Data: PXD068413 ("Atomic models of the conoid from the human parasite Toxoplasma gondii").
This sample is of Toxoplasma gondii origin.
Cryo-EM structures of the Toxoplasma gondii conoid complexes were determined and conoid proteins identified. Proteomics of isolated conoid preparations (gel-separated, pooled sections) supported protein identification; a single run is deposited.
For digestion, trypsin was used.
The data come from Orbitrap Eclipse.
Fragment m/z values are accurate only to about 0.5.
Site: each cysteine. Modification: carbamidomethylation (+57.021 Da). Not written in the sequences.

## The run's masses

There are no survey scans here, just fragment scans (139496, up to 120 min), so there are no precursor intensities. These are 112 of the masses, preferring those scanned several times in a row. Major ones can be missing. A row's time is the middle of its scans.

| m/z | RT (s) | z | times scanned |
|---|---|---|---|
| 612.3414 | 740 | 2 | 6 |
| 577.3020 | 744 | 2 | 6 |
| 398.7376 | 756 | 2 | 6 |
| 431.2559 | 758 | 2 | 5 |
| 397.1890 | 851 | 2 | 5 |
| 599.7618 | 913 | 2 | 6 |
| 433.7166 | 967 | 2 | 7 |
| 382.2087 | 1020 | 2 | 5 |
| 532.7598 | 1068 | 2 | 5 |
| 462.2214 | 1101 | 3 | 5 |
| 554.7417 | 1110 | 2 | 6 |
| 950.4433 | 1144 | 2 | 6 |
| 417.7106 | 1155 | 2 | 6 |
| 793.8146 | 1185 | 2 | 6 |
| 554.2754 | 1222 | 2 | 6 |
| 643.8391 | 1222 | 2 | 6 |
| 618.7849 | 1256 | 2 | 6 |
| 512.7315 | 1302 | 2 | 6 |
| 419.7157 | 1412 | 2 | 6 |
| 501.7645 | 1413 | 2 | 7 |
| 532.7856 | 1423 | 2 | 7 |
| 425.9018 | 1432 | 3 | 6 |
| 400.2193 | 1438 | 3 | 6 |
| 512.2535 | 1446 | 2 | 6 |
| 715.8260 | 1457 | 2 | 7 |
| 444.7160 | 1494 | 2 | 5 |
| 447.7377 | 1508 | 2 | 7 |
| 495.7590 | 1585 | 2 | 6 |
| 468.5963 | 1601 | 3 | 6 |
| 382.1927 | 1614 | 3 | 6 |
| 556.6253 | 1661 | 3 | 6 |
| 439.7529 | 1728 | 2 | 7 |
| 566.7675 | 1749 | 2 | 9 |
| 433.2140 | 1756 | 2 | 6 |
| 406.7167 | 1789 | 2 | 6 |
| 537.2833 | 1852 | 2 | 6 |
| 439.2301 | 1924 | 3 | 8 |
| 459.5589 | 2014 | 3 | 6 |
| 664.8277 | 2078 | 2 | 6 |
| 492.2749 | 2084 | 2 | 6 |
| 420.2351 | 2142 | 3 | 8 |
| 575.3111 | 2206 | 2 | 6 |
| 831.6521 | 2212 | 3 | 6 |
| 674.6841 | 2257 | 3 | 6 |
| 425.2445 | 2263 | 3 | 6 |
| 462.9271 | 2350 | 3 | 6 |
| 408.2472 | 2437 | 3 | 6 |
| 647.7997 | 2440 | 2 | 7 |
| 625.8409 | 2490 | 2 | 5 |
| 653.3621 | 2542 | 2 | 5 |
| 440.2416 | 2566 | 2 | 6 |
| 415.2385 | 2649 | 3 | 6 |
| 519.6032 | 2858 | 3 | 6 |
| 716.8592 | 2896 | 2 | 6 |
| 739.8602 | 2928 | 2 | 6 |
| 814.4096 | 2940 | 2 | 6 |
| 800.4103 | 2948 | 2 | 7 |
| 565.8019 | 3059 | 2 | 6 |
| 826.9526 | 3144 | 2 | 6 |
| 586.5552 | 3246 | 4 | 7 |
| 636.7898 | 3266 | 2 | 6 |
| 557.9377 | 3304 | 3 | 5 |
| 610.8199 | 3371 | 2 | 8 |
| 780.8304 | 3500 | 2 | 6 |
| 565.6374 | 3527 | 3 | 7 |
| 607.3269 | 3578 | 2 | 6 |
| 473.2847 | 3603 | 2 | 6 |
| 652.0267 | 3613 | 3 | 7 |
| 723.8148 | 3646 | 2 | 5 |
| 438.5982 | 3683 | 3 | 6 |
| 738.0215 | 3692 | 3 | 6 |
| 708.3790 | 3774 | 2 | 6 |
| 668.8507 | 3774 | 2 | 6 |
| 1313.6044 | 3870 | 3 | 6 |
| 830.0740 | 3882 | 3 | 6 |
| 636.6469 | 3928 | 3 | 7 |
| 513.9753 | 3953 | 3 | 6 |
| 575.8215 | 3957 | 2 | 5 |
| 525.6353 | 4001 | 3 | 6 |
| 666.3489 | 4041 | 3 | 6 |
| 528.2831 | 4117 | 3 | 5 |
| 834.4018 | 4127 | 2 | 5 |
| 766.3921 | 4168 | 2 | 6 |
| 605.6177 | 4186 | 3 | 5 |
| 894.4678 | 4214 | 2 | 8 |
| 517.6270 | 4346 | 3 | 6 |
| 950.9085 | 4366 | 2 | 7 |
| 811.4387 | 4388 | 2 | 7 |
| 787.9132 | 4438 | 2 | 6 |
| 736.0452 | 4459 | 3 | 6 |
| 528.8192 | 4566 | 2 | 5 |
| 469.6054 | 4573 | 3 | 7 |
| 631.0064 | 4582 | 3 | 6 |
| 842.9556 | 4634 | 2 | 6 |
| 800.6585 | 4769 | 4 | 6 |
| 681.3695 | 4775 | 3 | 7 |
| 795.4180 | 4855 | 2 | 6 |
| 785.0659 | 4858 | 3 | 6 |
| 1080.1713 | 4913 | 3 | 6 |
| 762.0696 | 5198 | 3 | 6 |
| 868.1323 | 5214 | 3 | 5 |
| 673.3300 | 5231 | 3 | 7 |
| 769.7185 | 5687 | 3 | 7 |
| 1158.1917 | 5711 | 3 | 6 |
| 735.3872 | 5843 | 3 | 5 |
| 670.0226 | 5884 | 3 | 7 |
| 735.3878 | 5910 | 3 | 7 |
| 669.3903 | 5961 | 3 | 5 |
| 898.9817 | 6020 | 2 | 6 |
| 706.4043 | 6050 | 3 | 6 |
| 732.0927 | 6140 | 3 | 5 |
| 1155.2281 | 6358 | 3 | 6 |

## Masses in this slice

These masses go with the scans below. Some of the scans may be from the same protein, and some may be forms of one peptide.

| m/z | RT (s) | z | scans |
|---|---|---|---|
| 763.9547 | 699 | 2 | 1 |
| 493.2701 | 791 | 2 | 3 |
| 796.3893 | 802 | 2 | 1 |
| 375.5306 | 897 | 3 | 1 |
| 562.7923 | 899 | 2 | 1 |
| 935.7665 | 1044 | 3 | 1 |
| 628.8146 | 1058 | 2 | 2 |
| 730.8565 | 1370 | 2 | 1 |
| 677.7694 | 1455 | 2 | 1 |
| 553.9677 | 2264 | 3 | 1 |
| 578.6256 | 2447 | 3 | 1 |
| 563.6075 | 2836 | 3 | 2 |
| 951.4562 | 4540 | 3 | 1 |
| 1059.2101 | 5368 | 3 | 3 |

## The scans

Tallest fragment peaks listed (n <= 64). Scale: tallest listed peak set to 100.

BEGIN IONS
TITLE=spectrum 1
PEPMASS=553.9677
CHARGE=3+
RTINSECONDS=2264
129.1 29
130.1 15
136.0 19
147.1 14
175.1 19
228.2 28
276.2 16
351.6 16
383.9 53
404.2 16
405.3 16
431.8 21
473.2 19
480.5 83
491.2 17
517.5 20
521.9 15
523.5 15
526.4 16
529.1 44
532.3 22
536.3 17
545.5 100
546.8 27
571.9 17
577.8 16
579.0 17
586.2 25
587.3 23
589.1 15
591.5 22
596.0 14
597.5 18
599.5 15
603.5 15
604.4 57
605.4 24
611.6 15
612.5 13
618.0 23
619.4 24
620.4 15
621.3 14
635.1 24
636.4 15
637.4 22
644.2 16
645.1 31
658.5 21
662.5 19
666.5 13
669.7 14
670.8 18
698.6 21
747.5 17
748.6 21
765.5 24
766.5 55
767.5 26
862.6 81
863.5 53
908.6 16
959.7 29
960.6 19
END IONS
Proposed sequence: M[Oxidation]QQSLPPPPSHAILK
ID confidence: near certain
From: MIF4G domain-containing protein (TGRH88_082070, A0A7J6K6T4)
Identified fragments: y1 = 147.1, b2 = 276.2, b3 = 404.2, y8^2 = 431.8, b4-H2O = 473.2, y9^2 = 480.5, b4 = 491.2, y10^2 = 529.1, b5 = 604.4, b5 M+1 = 605.4, y7 = 765.5, y8 = 862.6, y8 M+1 = 863.5, y9 = 959.7, y9 M+1 = 960.6

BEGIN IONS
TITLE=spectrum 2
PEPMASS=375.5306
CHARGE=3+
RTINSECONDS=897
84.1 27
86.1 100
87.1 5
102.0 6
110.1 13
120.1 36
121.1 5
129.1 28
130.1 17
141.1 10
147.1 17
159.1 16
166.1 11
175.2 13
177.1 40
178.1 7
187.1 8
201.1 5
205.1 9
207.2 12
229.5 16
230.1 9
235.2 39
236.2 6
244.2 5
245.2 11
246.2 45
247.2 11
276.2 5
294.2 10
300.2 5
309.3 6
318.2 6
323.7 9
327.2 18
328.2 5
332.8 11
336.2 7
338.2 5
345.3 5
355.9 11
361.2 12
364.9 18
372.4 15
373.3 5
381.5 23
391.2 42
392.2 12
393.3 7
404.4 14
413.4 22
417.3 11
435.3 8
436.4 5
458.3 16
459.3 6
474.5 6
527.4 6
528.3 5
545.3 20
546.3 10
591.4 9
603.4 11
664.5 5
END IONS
Proposed sequence: IGEPHTVPM[Oxidation]K
ID confidence: near certain
From: Small ribosomal subunit protein uS5 (RPS2, A0A125YUG3)
Identified fragments: immonium L/I = 86.1, immonium H = 110.1, y1-H2O = 129.1, y1 = 147.1, y2 = 294.2, b3 = 300.2, b6^2 = 318.2, y6^2 = 364.9, y3 = 391.2, y3 M+1 = 392.2, y7^2 = 413.4, y5 = 591.4

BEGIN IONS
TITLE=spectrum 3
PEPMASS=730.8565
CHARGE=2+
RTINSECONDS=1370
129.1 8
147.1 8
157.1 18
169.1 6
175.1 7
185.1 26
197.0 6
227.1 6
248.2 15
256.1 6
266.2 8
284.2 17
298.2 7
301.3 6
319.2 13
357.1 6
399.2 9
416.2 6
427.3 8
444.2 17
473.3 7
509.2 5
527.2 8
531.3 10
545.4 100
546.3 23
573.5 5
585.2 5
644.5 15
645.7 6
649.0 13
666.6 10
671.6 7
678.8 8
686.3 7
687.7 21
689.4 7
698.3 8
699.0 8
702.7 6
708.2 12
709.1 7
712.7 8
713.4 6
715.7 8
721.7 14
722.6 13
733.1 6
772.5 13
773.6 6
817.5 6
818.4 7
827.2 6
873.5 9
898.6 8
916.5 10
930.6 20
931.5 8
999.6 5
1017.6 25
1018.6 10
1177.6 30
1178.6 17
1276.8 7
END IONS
Proposed sequence: SPVCSGTGAVPEATK
ID confidence: near certain
From: MIF4G domain-containing protein (TGRH88_082070, A0A7J6K6T4)
Identified fragments: y1-H2O = 129.1, y1 = 147.1, a2 = 157.1, b2 = 185.1, y2 = 248.2, a3 = 256.1, b3-H2O = 266.2, b3 = 284.2, y3-H2O = 301.3, y3 = 319.2, a4 = 416.2, b4-NH3 = 427.3, b4 = 444.2, y5-H2O = 527.2, b5 = 531.3, y5 = 545.4, y5 M+1 = 546.3, y6 = 644.5, y14^2 = 687.7, b7 = 689.4, y7-NH3 = 698.3, y8 = 772.5, y8 M+1 = 773.6, b9 = 817.5, y9 = 873.5, b10-H2O = 898.6, b10 = 916.5, y10 = 930.6, y10 M+1 = 931.5, y11-H2O = 999.6, y11 = 1017.6, y11 M+1 = 1018.6, y12 = 1177.6, y12 M+1 = 1178.6, y13 = 1276.8

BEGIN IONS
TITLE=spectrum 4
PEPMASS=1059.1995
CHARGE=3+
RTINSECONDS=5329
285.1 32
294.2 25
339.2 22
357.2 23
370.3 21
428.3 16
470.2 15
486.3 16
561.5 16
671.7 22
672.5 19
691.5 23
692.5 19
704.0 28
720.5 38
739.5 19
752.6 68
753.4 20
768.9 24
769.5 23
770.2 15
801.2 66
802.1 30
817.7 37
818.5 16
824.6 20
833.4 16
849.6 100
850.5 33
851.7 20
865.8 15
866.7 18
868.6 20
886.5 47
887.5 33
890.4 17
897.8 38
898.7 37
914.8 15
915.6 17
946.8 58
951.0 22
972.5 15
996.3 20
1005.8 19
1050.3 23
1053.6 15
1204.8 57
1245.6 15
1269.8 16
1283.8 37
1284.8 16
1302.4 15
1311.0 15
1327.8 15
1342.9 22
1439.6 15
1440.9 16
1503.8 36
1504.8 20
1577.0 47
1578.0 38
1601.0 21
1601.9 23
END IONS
Proposed sequence: LGNLPPVSAGFTEPPPPPPPSEDAFLGQAM[Oxidation]K isolated at M+1
ID confidence: very likely
From: MIF4G domain-containing protein (TGRH88_082070, A0A7J6K6T4)
Identified fragments: b3 = 285.1, y2 = 294.2, b7 = 691.5, y13^2 = 704.0, b15^2 = 739.5, y14^2 = 752.6, y15^2 = 801.2, b9 or y16^2 = 849.6, y17^2 = 897.8, y18^2 = 946.8, b11 = 1053.6, b13 = 1283.8, b13 M+1 = 1284.8, y14 = 1503.8, y14 M+1 = 1504.8, y15 = 1601.0, y15 M+1 = 1601.9

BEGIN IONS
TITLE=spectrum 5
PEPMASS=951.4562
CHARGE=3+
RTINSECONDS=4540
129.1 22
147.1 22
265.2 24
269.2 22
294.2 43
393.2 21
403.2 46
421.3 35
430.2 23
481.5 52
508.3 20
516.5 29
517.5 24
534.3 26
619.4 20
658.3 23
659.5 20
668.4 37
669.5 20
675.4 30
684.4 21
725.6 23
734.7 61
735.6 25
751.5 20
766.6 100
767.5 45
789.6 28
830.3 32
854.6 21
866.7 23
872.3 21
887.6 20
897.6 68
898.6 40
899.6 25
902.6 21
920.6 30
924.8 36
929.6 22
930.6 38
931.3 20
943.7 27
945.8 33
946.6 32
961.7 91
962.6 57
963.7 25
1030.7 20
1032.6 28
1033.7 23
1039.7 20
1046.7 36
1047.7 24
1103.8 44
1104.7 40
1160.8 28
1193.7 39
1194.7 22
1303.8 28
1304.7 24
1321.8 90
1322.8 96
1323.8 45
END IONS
Proposed sequence: EYQIIDHFFQPGNCAAPLKDDVM[Oxidation]K
ID confidence: near certain
From: Small ribosomal subunit protein uS5 (RPS2, A0A125YUG3)
Identified fragments: y1 = 147.1, a2 = 265.2, y2 = 294.2, y3 = 393.2, b3-H2O = 403.2, b3 = 421.3, y8^2 = 481.5, y4 = 508.3, b4 = 534.3, a5 = 619.4, y6 = 751.5, y14^2 = 766.6, y15^2 = 830.3, b14-H2O^2 = 866.7, y8-H2O = 943.7, p-H2O^3 = 945.8, y8 = 961.7, y8 M+1 = 962.6, y9 = 1032.6, y9 M+1 = 1033.7, y10 or y19^2 = 1103.8, b9 = 1193.7, b9 M+1 = 1194.7, b10-H2O = 1303.8, b10 = 1321.8

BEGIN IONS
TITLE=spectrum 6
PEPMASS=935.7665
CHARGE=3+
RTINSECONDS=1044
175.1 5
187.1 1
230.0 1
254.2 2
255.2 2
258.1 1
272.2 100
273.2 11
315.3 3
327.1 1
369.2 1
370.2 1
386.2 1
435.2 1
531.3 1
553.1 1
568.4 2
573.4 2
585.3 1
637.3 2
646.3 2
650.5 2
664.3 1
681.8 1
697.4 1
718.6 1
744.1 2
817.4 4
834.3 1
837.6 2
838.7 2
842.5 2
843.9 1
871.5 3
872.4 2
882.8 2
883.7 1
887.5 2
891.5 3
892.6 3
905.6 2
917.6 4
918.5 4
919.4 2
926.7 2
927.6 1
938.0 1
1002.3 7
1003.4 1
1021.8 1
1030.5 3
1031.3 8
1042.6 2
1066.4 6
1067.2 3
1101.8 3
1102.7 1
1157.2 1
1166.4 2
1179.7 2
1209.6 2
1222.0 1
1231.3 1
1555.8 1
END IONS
Proposed sequence: GEASEEAAGPAASLQGQAHHAHEGAQHR isolated at M+1
ID confidence: very likely
From: MIF4G domain-containing protein (TGRH88_082070, A0A7J6K6T4)
Identified fragments: y1 = 175.1, y7-NH3 = 817.4, y16^2 = 882.8, y8 = 905.6, y19^2 = 1002.3, y20^2 = 1030.5, y21^2 = 1066.4, y22^2 = 1101.8

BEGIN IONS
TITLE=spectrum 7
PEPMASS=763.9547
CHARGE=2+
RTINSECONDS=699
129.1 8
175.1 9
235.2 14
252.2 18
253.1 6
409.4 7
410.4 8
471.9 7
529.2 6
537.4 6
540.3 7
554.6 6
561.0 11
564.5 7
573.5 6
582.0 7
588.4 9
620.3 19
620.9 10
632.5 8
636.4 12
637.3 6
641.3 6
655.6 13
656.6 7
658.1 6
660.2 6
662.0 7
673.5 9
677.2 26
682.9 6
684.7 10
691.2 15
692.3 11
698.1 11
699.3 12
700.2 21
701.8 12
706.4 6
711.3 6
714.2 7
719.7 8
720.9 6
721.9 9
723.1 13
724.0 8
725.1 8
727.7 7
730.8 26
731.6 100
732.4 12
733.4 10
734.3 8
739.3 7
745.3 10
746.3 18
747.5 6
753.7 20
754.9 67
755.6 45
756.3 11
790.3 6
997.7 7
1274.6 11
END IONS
Proposed sequence: unassigned

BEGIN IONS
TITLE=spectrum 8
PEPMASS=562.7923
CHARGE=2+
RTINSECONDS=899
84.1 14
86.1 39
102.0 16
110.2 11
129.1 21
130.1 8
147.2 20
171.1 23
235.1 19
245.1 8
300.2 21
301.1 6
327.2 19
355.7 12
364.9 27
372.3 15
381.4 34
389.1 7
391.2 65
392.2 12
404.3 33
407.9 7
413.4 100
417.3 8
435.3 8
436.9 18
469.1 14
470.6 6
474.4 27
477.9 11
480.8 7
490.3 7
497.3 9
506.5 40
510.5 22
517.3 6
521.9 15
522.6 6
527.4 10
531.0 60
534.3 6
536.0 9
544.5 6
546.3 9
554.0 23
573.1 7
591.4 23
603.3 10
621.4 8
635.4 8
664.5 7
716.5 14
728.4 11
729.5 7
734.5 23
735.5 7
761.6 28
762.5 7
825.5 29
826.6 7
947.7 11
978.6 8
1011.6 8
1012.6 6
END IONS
The same neutral mass as scan 2, in a different charge state and at about the same time. The peaks in common include that scan's b3, y1, y3, y5, y6^2 and y7^2.
Proposed sequence: IGEPHTVPM[Oxidation]K
ID confidence: near certain
From: Small ribosomal subunit protein uS5 (RPS2, A0A125YUG3)
Identified fragments: immonium H = 110.2, y1-H2O = 129.1, y1 = 147.2, b2 = 171.1, b3 = 300.2, y6^2 = 364.9, y3 = 391.2, y3 M+1 = 392.2, y7-H2O^2 = 404.3, y7^2 = 413.4, y8^2 = 477.9, y4 = 490.3, y9^2 = 506.5, b5-NH3 = 517.3, b5 = 534.3, p-H2O^2 = 554.0, y5 = 591.4, b6 = 635.4, b7-H2O = 716.5, y6 = 728.4, b7 = 734.5, b7 M+1 = 735.5, y7 = 825.5, y7 M+1 = 826.6, b9 = 978.6, y9 = 1011.6, y9 M+1 = 1012.6

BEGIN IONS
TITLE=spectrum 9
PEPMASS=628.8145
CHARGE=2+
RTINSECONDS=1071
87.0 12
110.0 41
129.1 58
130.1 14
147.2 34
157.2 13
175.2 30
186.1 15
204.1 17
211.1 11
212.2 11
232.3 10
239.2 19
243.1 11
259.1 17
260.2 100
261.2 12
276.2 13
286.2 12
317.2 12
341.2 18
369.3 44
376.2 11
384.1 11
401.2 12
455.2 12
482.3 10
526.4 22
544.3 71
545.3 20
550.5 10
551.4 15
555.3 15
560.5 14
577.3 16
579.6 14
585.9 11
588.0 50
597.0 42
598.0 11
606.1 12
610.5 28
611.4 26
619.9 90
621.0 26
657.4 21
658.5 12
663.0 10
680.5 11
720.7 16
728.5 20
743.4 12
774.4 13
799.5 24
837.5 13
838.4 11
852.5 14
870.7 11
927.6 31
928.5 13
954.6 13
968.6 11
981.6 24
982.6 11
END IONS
Proposed sequence: GSNAGAAALPAGDGK
ID confidence: near certain
From: MIF4G domain-containing protein (TGRH88_082070, A0A7J6K6T4)
Identified fragments: y1-H2O = 129.1, y1 = 147.2, y2 = 204.1, b3 = 259.1, b5-H2O = 369.3, y4 = 376.2, y6 = 544.3, y6 M+1 = 545.3, p-H2O^2 = 619.9, y7 = 657.4, y7 M+1 = 658.5, y8 = 728.5, y9 = 799.5, y10-H2O = 852.5, y11 = 927.6, y11 M+1 = 928.5, y12-NH3 = 981.6, y12-NH3 M+1 = 982.6

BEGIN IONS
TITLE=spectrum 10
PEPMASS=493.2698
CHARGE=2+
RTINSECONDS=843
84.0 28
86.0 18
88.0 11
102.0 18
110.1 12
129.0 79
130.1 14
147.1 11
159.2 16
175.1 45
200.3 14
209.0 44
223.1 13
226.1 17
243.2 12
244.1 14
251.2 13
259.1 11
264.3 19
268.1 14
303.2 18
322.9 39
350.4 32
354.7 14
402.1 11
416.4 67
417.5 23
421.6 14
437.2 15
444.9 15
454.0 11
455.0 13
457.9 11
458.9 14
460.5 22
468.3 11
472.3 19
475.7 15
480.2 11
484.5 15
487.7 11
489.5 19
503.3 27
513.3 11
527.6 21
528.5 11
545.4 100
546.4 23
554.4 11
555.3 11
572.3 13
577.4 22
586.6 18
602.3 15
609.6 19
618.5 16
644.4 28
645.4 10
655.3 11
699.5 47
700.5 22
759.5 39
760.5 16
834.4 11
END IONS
Proposed sequence: AGASPVSPATK
ID confidence: near certain
From: MIF4G domain-containing protein (TGRH88_082070, A0A7J6K6T4)
Identified fragments: b2 = 129.0, y1 = 147.1, b3 = 200.3, a4 = 259.1, y7^2 = 350.4, y4 = 416.4, y4 M+1 = 417.5, y10^2 = 457.9, p-H2O^2 = 484.5, y5 = 503.3, y6 = 602.3, y7 = 699.5, y7 M+1 = 700.5

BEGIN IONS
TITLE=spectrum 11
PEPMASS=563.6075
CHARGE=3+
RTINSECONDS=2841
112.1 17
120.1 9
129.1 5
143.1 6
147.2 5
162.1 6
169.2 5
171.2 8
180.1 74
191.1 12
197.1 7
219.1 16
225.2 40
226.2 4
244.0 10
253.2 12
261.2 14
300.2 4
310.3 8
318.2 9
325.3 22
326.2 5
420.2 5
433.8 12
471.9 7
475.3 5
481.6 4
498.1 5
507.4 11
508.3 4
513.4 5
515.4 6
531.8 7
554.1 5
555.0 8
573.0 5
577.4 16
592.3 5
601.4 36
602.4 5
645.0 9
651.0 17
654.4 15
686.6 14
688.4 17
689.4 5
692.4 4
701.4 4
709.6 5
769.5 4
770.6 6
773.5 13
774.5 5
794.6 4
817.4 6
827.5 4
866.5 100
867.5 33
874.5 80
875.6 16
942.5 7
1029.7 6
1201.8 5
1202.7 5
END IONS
Proposed sequence: AFVAVGDSN[Deamidated]GHCGLGVK
ID confidence: near certain
From: Small ribosomal subunit protein uS5 (RPS2, A0A125YUG3)
Identified fragments: immonium F = 120.1, y1-H2O = 129.1, y1 = 147.2, a2 = 191.1, b2 = 219.1, b3-H2O = 300.2, b3 = 318.2, y9^2 = 471.9, y10^2 = 515.4, y11^2 = 573.0, y12^2 = 601.4, y13^2 = 651.0, y14^2 = 686.6, y7 = 770.6, y8 = 827.5, y9 = 942.5, y10 = 1029.7

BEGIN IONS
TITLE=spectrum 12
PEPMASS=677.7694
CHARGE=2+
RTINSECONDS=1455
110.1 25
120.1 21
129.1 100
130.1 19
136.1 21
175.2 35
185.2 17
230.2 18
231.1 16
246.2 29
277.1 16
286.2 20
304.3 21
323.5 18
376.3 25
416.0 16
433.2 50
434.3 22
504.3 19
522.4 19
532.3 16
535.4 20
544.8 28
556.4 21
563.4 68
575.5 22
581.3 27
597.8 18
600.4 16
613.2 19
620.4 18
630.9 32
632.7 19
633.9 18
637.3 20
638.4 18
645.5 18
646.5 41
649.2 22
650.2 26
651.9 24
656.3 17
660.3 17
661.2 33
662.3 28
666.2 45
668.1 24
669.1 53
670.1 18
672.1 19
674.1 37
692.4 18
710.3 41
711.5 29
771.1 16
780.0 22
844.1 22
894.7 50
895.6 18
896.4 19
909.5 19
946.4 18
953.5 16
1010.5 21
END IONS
Proposed sequence: GGDDGGWEM[Oxidation]ATSR
ID confidence: near certain
From: MIF4G domain-containing protein (TGRH88_082070, A0A7J6K6T4)
Identified fragments: y1 = 175.2, b3 = 230.2, y10^2 = 563.4, y5 = 581.3, p-H2O^2 = 669.1, y6-H2O = 692.4, y6 = 710.3, y7 = 896.4, y8 = 953.5, y9 = 1010.5

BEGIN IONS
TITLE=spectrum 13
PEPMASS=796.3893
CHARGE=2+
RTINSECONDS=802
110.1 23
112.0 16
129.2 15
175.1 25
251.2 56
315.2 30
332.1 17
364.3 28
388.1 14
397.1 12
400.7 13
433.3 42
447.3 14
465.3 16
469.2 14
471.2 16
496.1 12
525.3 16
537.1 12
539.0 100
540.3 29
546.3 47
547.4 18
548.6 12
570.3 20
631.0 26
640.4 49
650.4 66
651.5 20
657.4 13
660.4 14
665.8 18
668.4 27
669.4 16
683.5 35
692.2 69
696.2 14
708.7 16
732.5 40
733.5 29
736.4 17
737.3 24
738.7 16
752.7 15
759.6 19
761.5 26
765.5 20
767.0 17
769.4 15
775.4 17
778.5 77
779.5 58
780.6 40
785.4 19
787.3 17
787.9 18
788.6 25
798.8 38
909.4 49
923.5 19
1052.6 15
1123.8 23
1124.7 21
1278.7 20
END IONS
Proposed sequence: TTEHAEGAPGASPAPAK
ID confidence: near certain
From: MIF4G domain-containing protein (TGRH88_082070, A0A7J6K6T4)
Identified fragments: immonium H = 110.1, y1-H2O = 129.2, a2 = 175.1, y3 = 315.2, b3 = 332.1, y5-H2O = 465.3, b4 = 469.2, b5 = 540.3, y6 = 570.3, y14^2 = 631.0, p-H2O^2 = 787.3, y11 = 923.5, y12 = 1052.6, y13 = 1123.8

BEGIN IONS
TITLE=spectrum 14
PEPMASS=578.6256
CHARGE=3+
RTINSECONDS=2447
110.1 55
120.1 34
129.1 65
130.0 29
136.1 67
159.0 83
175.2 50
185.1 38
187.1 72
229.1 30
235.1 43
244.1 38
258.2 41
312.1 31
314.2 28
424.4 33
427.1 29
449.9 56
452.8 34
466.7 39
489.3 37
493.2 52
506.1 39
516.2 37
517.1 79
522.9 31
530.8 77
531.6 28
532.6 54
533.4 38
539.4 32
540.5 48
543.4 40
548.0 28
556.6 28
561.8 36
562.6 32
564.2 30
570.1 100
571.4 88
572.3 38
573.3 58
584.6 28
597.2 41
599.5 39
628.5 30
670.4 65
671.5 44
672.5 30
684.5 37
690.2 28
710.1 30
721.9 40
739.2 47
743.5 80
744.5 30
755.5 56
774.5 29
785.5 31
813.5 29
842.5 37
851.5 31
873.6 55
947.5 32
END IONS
Proposed sequence: DAAGKEEEPHVLWPR
ID confidence: near certain
From: MIF4G domain-containing protein (TGRH88_082070, A0A7J6K6T4)
Identified fragments: immonium H = 110.1, y1 = 175.2, b2 = 187.1, b3 = 258.2, y7^2 = 452.8, y4 = 571.4, y5 = 670.4, y12^2 = 739.2, y13^2 = 774.5

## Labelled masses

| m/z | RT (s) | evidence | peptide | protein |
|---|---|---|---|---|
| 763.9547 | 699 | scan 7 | unassigned | - |
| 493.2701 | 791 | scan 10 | AGASPVSPATK | MIF4G domain-containing protein (A0A7J6K6T4) |
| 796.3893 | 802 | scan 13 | TTEHAEGAPGASPAPAK | MIF4G domain-containing protein (A0A7J6K6T4) |
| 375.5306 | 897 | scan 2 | IGEPHTVPM[Oxidation]K | RPS2 |
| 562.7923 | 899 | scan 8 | IGEPHTVPM[Oxidation]K | RPS2 |
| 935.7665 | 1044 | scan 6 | GEASEEAAGPAASLQGQAHHAHEGAQHR isolated at M+1 | MIF4G domain-containing protein (A0A7J6K6T4) |
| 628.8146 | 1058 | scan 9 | GSNAGAAALPAGDGK | MIF4G domain-containing protein (A0A7J6K6T4) |
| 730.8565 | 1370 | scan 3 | SPVCSGTGAVPEATK | MIF4G domain-containing protein (A0A7J6K6T4) |
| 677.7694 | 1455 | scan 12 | GGDDGGWEM[Oxidation]ATSR | MIF4G domain-containing protein (A0A7J6K6T4) |
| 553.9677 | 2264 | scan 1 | M[Oxidation]QQSLPPPPSHAILK | MIF4G domain-containing protein (A0A7J6K6T4) |
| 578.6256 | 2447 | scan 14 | DAAGKEEEPHVLWPR | MIF4G domain-containing protein (A0A7J6K6T4) |
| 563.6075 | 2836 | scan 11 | AFVAVGDSN[Deamidated]GHCGLGVK | RPS2 |
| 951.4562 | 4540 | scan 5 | EYQIIDHFFQPGNCAAPLKDDVM[Oxidation]K | RPS2 |
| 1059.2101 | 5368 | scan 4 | LGNLPPVSAGFTEPPPPPPPSEDAFLGQAM[Oxidation]K isolated at M+1 | MIF4G domain-containing protein (A0A7J6K6T4) |

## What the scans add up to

- Scans 1, 3, 4, 6, 9, 10, 12, 13 and 14: 9 peptides of MIF4G domain-containing protein (TGRH88_082070, A0A7J6K6T4). These scans cover residues 699-715, 761-775, 1000-1010, 1245-1272, 1311-1325, 1427-1441, 1632-1662, 2057-2071 and 2367-2379 of its 2668 residues.
- Scans 2, 5, 8 and 11: 3 peptides of Small ribosomal subunit protein uS5 (RPS2, A0A125YUG3). These scans cover residues 67-90, 108-124 and 156-165 of its 269 residues.